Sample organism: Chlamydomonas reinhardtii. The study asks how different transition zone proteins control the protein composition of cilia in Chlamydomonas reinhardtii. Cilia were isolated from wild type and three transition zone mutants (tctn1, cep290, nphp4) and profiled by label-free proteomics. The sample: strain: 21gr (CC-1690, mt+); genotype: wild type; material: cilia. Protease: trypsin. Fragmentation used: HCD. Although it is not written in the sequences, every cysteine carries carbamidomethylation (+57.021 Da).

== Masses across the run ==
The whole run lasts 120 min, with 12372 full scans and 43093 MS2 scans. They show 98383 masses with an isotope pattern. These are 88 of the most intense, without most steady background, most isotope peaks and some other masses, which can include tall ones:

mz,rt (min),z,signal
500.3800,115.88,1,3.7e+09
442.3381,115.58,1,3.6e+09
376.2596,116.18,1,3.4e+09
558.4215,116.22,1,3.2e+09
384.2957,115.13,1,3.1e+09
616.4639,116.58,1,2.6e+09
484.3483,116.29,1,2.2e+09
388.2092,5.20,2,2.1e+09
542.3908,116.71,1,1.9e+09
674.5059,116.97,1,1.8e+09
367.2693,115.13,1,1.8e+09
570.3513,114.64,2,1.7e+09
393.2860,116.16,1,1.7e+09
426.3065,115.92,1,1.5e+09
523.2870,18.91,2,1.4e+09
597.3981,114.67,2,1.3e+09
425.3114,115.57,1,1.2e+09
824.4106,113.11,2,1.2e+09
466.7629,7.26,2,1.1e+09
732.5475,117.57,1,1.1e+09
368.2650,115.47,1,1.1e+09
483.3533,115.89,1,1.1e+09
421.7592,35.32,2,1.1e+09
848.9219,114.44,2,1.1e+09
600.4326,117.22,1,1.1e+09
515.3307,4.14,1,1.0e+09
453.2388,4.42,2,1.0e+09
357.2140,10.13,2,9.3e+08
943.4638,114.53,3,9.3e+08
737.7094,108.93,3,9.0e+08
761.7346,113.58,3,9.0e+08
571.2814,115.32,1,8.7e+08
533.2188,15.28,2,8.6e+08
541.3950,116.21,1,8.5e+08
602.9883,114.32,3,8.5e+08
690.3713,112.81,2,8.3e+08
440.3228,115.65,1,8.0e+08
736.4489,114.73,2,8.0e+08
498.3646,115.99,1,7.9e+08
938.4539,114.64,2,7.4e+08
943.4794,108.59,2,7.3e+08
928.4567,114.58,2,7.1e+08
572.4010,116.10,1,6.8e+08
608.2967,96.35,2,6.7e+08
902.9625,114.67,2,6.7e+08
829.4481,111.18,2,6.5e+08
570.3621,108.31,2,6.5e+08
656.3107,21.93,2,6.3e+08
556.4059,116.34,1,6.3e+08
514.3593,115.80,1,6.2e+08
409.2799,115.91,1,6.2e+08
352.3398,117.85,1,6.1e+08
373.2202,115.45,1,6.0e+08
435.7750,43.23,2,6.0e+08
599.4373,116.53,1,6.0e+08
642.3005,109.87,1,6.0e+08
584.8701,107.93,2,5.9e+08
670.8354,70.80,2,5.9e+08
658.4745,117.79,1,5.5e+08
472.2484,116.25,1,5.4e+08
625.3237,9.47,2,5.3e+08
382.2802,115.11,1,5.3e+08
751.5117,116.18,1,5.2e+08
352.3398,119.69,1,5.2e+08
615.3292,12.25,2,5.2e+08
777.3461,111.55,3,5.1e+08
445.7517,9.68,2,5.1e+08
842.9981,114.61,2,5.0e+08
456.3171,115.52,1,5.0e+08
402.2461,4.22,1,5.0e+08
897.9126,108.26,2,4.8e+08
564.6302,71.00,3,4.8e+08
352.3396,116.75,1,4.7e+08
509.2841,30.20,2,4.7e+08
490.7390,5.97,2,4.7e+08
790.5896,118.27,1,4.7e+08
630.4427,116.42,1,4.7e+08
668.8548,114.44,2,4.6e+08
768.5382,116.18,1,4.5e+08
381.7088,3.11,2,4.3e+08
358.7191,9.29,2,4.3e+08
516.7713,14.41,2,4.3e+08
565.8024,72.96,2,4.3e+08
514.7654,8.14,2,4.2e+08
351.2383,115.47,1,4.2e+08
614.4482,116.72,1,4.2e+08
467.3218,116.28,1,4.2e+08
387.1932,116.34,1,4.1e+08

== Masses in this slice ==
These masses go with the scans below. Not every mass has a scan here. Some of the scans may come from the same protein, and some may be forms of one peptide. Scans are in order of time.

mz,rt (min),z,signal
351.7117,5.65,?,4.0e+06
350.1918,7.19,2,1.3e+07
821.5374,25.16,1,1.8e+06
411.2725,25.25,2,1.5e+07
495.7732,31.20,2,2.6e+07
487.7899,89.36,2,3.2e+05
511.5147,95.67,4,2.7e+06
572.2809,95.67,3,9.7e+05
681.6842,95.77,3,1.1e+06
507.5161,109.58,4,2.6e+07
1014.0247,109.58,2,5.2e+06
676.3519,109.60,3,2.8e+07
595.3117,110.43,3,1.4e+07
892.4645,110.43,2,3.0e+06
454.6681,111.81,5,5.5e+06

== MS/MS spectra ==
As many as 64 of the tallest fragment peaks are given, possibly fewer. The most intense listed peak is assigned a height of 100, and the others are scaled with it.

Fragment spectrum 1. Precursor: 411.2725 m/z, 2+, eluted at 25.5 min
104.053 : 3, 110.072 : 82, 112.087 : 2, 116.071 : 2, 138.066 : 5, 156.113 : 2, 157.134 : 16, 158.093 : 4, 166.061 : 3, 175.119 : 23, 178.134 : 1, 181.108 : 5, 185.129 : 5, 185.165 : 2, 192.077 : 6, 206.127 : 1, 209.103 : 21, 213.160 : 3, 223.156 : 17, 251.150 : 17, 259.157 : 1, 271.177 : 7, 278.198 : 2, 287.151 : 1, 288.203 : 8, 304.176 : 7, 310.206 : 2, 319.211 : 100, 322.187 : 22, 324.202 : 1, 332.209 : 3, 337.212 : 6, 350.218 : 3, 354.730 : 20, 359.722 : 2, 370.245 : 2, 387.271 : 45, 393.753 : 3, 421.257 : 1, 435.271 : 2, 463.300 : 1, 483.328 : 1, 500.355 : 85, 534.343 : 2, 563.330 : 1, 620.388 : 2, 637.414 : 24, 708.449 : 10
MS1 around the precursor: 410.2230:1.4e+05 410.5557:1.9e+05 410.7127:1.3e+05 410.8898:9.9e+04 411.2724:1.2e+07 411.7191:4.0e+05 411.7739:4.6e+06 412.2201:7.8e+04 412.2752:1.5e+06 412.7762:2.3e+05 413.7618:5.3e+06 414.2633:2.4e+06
Marked peaks:
175.12  y1 +R
288.20  y2 +L
387.27  y3 +V
500.36  y4 +L
637.41  y5 +H
319.21  y5^2
708.45  y6 +A
354.73  y6^2
185.13  b2 +LA
322.19  b3 +H
435.27  b4 +L
534.34  b5 +V
158.09  y1-NH3
271.18  y2-NH3
370.25  y3-NH3
483.33  y4-NH3
620.39  y5-NH3
304.18  b3-H2O
157.13  a2
181.11  internal AH-CO
185.17  internal LV-CO
209.10  internal AH
213.16  internal LV
223.16  internal HL-CO
251.15  internal HL
350.22  internal HLV
421.26  internal AHLV
463.30  internal HLVL
110.07  H immonium
112.09  R-NH3 immonium
Best candidate: LAHLVLR
How sure: 0.99

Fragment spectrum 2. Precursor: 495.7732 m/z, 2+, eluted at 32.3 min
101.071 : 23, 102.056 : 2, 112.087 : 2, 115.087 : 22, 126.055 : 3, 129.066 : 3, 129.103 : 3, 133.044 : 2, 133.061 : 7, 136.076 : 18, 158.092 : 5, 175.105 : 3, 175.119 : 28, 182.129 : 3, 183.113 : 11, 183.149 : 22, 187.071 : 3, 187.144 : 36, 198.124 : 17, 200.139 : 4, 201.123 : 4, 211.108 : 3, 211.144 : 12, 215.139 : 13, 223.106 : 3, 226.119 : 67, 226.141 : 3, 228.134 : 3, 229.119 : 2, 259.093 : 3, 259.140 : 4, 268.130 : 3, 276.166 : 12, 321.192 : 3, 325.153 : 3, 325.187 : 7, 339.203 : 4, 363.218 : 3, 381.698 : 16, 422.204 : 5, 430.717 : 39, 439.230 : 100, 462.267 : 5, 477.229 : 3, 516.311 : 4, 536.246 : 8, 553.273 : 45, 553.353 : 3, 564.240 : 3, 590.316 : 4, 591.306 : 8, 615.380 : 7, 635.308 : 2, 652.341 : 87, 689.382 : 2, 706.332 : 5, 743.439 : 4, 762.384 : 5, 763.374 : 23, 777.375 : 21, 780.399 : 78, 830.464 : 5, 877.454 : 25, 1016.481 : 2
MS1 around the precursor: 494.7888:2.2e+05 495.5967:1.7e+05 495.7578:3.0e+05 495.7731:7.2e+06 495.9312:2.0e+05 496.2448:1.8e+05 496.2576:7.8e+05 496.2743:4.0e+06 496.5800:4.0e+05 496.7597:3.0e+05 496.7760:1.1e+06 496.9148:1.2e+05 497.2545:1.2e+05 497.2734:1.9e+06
Marked peaks:
175.12  y1 +R
276.17  y2 +T
439.23  y3 +Y
553.27  y4 +N
652.34  y5 +V
780.40  y6 +Q
877.45  y7 +P
211.14  b2 +LP
339.20  b3 +Q
158.09  y1-NH3
259.14  y2-NH3
422.20  y3-NH3
536.25  y4-NH3
635.31  y5-NH3
762.38  y6-H2O
763.37  y6-NH3
381.70  y6-H2O^2
430.72  y7-NH3^2
321.19  b3-H2O
183.15  a2
198.12  internal PQ-CO
200.14  internal QV-CO
226.12  internal PQ
228.13  internal QV
325.19  internal PQV
101.07  Q immonium
112.09  R-NH3 immonium
136.08  Y immonium
Best candidate: LPQVNYTR
How sure: 0.99

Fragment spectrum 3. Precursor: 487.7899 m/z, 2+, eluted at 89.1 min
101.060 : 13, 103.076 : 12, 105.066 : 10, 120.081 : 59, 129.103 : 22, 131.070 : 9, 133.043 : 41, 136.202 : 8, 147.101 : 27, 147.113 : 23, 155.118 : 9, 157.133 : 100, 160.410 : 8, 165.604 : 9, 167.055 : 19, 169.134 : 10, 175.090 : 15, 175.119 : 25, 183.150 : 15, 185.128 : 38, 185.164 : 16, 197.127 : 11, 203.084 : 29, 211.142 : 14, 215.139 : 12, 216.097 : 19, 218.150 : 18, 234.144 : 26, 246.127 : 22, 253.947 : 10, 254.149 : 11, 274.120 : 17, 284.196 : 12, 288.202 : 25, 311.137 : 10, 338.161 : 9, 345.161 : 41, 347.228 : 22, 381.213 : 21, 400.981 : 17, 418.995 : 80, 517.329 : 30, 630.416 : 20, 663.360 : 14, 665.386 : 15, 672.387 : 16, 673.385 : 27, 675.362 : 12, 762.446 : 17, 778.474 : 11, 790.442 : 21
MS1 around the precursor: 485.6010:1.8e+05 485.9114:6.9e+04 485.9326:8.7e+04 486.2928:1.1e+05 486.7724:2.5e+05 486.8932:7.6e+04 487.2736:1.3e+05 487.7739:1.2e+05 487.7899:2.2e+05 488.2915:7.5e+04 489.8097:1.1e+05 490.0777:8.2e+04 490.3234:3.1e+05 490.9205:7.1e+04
Marked peaks:
147.11  y1 +K
234.14  y2 +S
347.23  y3 +L
517.33  y5 +AV
630.42  y6 +L
790.44  y7 +C
185.13  b2 +AL
345.16  b3 +C
129.10  y1-H2O
215.14  y4-NH3^2
157.13  a2
284.20  internal LAV
133.04  C(cam) immonium
Best candidate: ALCLAVLSK
How sure: 0.99

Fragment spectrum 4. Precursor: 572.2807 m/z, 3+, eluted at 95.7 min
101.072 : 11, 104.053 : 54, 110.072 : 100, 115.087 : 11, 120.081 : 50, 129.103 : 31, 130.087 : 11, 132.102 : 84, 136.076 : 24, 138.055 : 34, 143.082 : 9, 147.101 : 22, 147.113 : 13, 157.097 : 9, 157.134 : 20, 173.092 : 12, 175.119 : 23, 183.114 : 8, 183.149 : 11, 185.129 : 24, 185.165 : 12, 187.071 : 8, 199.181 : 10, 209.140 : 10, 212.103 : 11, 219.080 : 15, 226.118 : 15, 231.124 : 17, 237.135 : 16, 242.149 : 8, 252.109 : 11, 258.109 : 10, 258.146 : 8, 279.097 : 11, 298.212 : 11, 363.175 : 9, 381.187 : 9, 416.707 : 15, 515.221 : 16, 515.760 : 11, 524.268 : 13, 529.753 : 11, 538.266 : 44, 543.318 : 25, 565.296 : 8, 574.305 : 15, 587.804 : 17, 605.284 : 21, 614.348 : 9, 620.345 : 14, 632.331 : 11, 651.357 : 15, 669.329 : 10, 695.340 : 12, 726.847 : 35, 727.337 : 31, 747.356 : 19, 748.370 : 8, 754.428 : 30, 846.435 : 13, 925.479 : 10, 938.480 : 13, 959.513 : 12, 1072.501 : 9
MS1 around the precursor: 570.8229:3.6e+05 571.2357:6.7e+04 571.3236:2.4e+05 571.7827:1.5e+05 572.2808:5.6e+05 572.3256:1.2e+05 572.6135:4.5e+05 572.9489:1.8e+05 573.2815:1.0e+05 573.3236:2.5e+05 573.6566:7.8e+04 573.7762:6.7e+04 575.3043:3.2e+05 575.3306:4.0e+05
Marked peaks:
132.10  y1 +L
381.19  b3 +DKH
938.48  b8
538.27  b9^2 +H
587.80  b10^2 +V
669.33  b11^2 +Y
726.85  b12^2 +D
727.34  y12-H2O^2
226.12  b2-H2O
363.18  b3-H2O
529.75  b9-NH3^2
515.22  internal HVYD
101.07  Q immonium
104.05  M immonium
110.07  H immonium
136.08  Y immonium
Best candidate: DKHNTTLQHVYDML
How sure: 0.99

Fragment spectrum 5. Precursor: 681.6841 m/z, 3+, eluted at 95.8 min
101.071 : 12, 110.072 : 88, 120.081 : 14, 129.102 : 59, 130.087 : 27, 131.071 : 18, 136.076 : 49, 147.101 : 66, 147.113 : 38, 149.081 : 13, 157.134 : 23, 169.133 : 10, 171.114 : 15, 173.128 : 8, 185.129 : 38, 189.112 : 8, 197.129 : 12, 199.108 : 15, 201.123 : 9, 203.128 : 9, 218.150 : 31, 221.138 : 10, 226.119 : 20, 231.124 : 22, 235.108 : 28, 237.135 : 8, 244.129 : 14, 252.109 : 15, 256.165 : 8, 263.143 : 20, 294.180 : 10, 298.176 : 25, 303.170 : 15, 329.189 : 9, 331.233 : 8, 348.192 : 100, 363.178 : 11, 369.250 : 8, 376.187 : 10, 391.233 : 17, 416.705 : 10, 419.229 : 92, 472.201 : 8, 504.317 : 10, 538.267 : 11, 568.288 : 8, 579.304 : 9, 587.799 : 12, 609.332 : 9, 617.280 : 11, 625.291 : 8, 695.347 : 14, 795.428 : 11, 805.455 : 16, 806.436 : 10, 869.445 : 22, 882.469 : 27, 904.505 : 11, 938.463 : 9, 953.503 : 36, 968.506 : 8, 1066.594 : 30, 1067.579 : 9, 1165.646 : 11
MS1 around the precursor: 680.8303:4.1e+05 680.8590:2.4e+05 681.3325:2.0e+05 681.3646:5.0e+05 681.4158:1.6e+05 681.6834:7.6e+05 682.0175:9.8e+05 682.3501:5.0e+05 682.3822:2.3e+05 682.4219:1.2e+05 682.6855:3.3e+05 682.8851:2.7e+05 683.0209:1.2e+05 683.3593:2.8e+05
Relative to scan 4, the neutral mass is about 328.21 Da heavier. Recurring here: scan 4's b8, b9^2 and b10^2.
Marked peaks:
147.11  y1 +K
218.15  y2 +A
331.23  y3 +L
869.45  y7
968.51  y8 +V
244.13  b2 +DK
938.46  b8
538.27  b9^2 +H
587.80  b10^2 +V
129.10  y1-H2O
130.09  y1-NH3
201.12  y2-NH3
226.12  b2-H2O
363.18  b3-H2O
101.07  Q immonium
110.07  H immonium
136.08  Y immonium
Best candidate: DKHNTTLQHVYDM(ox)LLAK
How sure: 0.90

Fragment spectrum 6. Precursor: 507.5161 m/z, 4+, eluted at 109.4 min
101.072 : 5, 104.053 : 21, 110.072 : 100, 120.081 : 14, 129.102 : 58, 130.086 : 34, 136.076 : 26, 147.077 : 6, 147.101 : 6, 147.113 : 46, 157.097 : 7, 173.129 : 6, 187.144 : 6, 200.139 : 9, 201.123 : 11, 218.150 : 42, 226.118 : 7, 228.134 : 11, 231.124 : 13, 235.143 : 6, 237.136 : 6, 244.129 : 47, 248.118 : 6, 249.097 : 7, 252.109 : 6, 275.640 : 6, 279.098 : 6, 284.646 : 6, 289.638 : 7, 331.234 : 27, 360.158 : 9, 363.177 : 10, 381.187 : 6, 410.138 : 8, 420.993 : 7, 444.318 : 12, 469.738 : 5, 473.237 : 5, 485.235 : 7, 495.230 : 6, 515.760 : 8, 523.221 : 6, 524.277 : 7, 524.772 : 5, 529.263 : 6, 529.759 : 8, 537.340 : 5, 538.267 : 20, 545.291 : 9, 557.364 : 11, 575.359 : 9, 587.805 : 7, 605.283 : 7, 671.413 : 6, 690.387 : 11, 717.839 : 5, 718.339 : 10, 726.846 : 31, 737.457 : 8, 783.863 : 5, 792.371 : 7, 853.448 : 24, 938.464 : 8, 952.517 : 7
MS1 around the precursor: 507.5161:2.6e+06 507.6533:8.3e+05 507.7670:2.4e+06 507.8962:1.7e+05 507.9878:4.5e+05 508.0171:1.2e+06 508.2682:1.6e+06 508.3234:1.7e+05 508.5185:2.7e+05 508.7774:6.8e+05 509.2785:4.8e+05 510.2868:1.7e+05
Relative to scan 5, the neutral mass is about 16.00 Da lighter. Shared peaks include scan 5's b2, b8, b9^2, b10^2, y1, y2 and y3. Moved by the same mass: that scan's y7 to 853.45, y8 to 952.52.
Marked peaks:
147.11  y1 +K
218.15  y2 +A
331.23  y3 +L
444.32  y4 +L
575.36  y5 +M
690.39  y6 +D
853.45  y7 +Y
952.52  y8 +V
545.29  y9^2 +H
244.13  b2 +DK
381.19  b3 +H
495.23  b4 +N
248.12  b4^2
938.46  b8
469.74  b8^2
538.27  b9^2 +H
587.81  b10^2 +V
726.85  b12^2 +YD
792.37  b13^2 +M
129.10  y1-H2O
130.09  y1-NH3
200.14  y2-H2O
201.12  y2-NH3
226.12  b2-H2O
363.18  b3-H2O
289.64  b5-H2O^2
529.26  b9-H2O^2
529.76  b9-NH3^2
717.84  b12-H2O^2
718.34  b12-NH3^2
237.14  internal HV
252.11  internal HN
279.10  internal YD
360.16  internal DML
410.14  internal YDM
523.22  internal YDML
101.07  Q immonium
104.05  M immonium
110.07  H immonium
136.08  Y immonium
Best candidate: DKHNTTLQHVYDMLLAK
How sure: 0.99

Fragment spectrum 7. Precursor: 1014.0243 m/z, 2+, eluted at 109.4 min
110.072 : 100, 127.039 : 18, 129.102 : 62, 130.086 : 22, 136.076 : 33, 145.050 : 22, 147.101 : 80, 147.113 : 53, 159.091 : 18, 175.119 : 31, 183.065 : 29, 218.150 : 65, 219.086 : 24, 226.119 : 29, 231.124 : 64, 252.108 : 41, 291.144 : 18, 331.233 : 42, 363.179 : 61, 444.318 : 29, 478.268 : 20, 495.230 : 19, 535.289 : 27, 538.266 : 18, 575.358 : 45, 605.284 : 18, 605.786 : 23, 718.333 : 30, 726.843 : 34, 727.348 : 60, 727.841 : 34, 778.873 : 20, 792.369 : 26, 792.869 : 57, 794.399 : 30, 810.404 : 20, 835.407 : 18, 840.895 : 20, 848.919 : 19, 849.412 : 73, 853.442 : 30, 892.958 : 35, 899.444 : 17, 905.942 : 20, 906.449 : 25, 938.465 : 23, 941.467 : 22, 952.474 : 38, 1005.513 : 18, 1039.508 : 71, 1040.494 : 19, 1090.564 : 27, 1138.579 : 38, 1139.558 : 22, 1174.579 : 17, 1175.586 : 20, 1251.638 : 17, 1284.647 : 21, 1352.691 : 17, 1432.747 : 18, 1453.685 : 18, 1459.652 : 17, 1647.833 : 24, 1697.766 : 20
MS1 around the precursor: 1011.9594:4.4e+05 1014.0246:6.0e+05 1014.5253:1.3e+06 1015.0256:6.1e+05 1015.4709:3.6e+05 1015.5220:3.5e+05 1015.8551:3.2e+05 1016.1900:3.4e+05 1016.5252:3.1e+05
Same neutral mass as scan 6, in a different charge state and at about the same time. The peaks in common include scan 6's b12^2, b13^2, y1, y2, y3, y4, y5 and y7.
Marked peaks:
147.11  y1 +K
218.15  y2 +A
331.23  y3 +L
444.32  y4 +L
575.36  y5 +M
853.44  y7 +YD
495.23  b4
810.40  b7 +TTL
938.47  b8 +Q
538.27  b9^2 +H
1174.58  b10 +V
726.84  b12^2 +YD
792.37  b13^2 +M
848.92  b14^2 +L
129.10  y1-H2O
130.09  y1-NH3
226.12  b2-H2O
363.18  b3-H2O
718.33  b12-NH3^2
1005.51  precursor-NH3^2
110.07  H immonium
136.08  Y immonium
1175.59  b10 iso1
Best candidate: DKHNTTLQHVYDMLLAK
How sure: 0.99

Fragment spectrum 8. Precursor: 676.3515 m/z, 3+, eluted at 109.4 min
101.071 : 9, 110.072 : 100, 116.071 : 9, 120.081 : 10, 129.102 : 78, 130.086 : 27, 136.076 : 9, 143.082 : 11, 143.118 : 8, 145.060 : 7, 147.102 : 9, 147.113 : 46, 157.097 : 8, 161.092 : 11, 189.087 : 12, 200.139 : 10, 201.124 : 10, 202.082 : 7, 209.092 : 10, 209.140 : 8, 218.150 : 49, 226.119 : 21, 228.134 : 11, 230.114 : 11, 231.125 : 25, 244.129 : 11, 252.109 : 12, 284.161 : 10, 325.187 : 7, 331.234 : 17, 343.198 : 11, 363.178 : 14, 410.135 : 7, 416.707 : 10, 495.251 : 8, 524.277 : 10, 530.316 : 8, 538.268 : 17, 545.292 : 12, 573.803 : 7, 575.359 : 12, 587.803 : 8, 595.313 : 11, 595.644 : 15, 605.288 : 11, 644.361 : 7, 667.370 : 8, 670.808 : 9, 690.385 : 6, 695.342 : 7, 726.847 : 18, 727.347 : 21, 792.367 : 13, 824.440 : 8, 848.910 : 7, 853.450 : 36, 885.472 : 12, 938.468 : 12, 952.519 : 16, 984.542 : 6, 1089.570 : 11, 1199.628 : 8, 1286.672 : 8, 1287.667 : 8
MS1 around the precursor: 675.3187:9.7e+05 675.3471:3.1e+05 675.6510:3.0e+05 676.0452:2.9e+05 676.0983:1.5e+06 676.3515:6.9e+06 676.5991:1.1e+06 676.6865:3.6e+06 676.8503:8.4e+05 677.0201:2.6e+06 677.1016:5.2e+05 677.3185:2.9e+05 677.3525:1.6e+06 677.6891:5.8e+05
Same neutral mass as scan 7, in a different charge state and at about the same time. Recurring here: that scan's b12^2, b13^2, b14^2, y1, y2, y3, y5 and y7.
Marked peaks:
147.11  y1 +K
218.15  y2 +A
331.23  y3 +L
575.36  y5 +ML
690.39  y6 +D
853.45  y7 +Y
952.52  y8 +V
1089.57  y9 +H
545.29  y9^2
595.31  y15^3
244.13  b2 +DK
938.47  b8
538.27  b9^2 +H
587.80  b10^2 +V
726.85  b12^2 +YD
792.37  b13^2 +M
848.91  b14^2 +L
129.10  y1-H2O
130.09  y1-NH3
200.14  y2-H2O
201.12  y2-NH3
1199.63  y10-H2O
226.12  b2-H2O
363.18  b3-H2O
252.11  internal HN
325.19  internal TLQ-H2O
343.20  internal TLQ
410.14  internal YDM
101.07  Q immonium
110.07  H immonium
136.08  Y immonium
595.64  y15^3 iso1
727.35  b12^2 iso1
Best candidate: DKHNTTLQHVYDMLLAK
How sure: 0.99

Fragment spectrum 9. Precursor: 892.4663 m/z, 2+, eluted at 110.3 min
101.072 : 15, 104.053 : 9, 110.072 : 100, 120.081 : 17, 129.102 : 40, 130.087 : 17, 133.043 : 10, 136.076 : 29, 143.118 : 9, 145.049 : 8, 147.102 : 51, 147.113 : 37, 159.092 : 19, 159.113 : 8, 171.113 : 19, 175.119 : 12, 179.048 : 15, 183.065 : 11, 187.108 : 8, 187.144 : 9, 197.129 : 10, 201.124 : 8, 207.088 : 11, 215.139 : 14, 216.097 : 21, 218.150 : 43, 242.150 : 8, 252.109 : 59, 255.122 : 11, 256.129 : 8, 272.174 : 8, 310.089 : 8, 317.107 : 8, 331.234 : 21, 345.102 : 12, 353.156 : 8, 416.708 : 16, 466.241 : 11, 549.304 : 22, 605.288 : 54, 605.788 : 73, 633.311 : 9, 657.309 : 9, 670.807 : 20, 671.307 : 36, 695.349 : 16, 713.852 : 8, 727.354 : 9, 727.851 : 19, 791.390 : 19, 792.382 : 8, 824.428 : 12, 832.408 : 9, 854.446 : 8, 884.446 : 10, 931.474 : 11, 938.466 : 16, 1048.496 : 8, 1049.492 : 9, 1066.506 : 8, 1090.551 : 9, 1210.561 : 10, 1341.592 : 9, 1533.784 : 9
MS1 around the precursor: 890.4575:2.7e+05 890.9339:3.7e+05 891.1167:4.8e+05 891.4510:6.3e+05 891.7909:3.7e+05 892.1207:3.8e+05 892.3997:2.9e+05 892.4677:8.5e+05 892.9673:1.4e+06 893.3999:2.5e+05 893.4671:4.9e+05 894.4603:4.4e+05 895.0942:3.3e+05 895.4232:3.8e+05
Against scan 8, the neutral mass is about 243.11 Da lighter. Shared peaks include that scan's y1, y2 and y3. Moved by the same mass, divided by the ion's charge: scan 8's b8 to 695.35 (b6 here), b9^2 to 416.71 (b7^2 here), b10^2 to 466.24 (b8^2 here), b12^2 to 605.29 (b10^2 here), b13^2 to 670.81 (b11^2 here).
Marked peaks:
147.11  y1 +K
218.15  y2 +A
331.23  y3 +L
252.11  b2 +HN
353.16  b3 +T
695.35  b6 +TLQ
832.41  b7 +H
416.71  b7^2
931.47  b8 +V
466.24  b8^2
605.29  b10^2 +YD
670.81  b11^2 +M
727.35  b12^2 +L
129.10  y1-H2O
130.09  y1-NH3
201.12  y2-NH3
187.14  internal TL-CO
197.13  internal TL-H2O
215.14  internal TL
216.10  internal NT
242.15  internal LQ
101.07  Q immonium
104.05  M immonium
110.07  H immonium
136.08  Y immonium
605.79  b10^2 iso1
Best candidate: HNTTLQHVYDMLLAK
How sure: 0.99

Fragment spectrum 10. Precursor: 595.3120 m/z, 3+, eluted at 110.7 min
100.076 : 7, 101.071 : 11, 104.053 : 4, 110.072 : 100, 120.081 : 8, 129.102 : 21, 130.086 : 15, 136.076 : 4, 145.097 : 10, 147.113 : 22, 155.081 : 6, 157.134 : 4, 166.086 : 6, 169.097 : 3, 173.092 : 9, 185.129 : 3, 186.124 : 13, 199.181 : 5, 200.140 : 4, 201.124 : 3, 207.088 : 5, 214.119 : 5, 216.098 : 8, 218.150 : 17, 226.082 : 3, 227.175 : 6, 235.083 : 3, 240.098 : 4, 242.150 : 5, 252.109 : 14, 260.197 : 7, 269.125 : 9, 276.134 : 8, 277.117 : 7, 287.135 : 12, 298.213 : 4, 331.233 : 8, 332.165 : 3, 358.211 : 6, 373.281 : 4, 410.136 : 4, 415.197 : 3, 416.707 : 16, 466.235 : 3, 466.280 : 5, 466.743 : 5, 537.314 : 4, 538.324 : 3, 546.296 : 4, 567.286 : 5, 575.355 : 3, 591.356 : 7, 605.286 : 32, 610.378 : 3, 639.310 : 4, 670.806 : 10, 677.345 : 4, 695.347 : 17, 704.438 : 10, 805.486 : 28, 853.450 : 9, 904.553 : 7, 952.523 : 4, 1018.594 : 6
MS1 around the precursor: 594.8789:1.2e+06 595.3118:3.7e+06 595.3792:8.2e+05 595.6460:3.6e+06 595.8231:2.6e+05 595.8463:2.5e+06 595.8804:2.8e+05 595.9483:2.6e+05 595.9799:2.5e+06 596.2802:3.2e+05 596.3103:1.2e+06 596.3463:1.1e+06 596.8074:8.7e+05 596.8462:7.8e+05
Same neutral mass as scan 9, in a different charge state and at about the same time. Recurring here: that scan's b2, b6, b7^2, b10^2, b11^2, y1, y2 and y3.
Marked peaks:
147.11  y1 +K
218.15  y2 +A
331.23  y3 +L
575.36  y5 +ML
853.45  y7 +YD
952.52  y8 +V
252.11  b2 +HN
567.29  b5 +TTL
695.35  b6 +Q
416.71  b7^2 +H
605.29  b10^2 +VYD
670.81  b11^2 +M
129.10  y1-H2O
130.09  y1-NH3
200.14  y2-H2O
201.12  y2-NH3
235.08  b2-NH3
157.13  internal LA-CO
185.13  internal LA
199.18  internal LL-CO
216.10  internal NT
227.18  internal LL
242.15  internal LQ
298.21  internal LLA
410.14  internal YDM
101.07  Q immonium
104.05  M immonium
110.07  H immonium
136.08  Y immonium
Best candidate: HNTTLQHVYDMLLAK
How sure: 0.99
Likely also present: ATNVTLSMILK, charge 2, m/z 595.85; its peaks: b2 173.09, y2 260.20, b3 287.14, y3 373.28, y5 591.36, y6 704.44, y7 805.49, y8 904.55, y9 1018.59

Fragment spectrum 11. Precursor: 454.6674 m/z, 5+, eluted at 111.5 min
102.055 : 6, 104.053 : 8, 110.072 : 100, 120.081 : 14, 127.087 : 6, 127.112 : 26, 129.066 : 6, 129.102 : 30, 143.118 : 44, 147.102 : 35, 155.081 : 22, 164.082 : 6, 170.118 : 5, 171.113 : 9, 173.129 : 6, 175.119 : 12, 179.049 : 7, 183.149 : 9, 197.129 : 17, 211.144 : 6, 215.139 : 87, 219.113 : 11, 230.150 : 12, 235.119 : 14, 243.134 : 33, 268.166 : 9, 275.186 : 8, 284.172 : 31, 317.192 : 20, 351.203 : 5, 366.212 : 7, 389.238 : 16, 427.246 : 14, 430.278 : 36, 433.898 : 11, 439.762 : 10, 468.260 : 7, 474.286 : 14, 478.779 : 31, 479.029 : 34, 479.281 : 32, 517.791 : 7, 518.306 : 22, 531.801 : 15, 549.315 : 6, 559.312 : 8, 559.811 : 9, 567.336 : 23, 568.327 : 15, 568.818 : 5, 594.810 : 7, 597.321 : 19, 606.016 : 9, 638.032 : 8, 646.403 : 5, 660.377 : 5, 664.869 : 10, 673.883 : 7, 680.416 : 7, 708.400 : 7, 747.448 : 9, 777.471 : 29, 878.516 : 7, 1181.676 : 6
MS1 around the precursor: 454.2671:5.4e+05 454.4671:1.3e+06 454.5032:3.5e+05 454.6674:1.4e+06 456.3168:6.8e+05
Marked peaks:
175.12  y1 +R
317.19  y3 +AA
430.28  y4 +L
567.34  y5 +H
284.17  y5^2
680.42  y6 +L
777.47  y7 +P
389.24  y7^2
878.52  y8 +T
439.76  y8^2
1181.68  y11 +GFV
708.40  y13^2 +PH
638.03  y18^3
243.13  b2 +IE
215.14  a2
127.09  internal PG-CO
143.12  internal GL-CO
155.08  internal PG
171.11  internal GL
183.15  internal IP-CO
211.14  internal IP
230.15  internal TK
235.12  internal PH
268.17  internal IPG
102.06  E immonium
110.07  H immonium
120.08  F immonium
Best candidate: IEIPGLTKPHGFVTPLHLAAR isolated at M+2
How sure: 0.99

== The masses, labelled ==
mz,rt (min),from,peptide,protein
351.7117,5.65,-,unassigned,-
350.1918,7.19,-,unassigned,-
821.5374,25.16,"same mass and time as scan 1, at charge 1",LAHLVLR,Flagellar associated protein (A0A2K3CXH6)
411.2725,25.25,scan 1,LAHLVLR,Flagellar associated protein (A0A2K3CXH6)
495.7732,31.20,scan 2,LPQVNYTR,Flagellar associated protein (A0A2K3CXH6)
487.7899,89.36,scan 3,ALCLAVLSK,Flagellar associated protein (A0A2K3CXH6)
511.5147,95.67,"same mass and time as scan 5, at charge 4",DKHNTTLQHVYDM(ox)LLAK,Flagellar associated protein (A0A2K3CXH6)
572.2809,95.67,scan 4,DKHNTTLQHVYDML,Flagellar associated protein (A0A2K3CXH6)
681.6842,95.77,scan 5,DKHNTTLQHVYDM(ox)LLAK,Flagellar associated protein (A0A2K3CXH6)
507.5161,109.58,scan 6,DKHNTTLQHVYDMLLAK,Flagellar associated protein (A0A2K3CXH6)
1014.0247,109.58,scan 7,DKHNTTLQHVYDMLLAK,Flagellar associated protein (A0A2K3CXH6)
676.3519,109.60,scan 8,DKHNTTLQHVYDMLLAK,Flagellar associated protein (A0A2K3CXH6)
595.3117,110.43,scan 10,HNTTLQHVYDMLLAK,Flagellar associated protein (A0A2K3CXH6)
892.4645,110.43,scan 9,HNTTLQHVYDMLLAK,Flagellar associated protein (A0A2K3CXH6)
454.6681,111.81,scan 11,IEIPGLTKPHGFVTPLHLAAR isolated at M+2,Flagellar associated protein (A0A2K3CXH6)

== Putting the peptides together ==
- Scans 1, 2, 3, 4, 5, 6, 7, 8, 9, 10 and 11: 7 peptides of Flagellar associated protein (CHLRE_14g614850v5, A0A2K3CXH6). These scans cover residues 1417-1441, 1469-1475, 1511-1519 and 1592-1612 of its 2057 residues.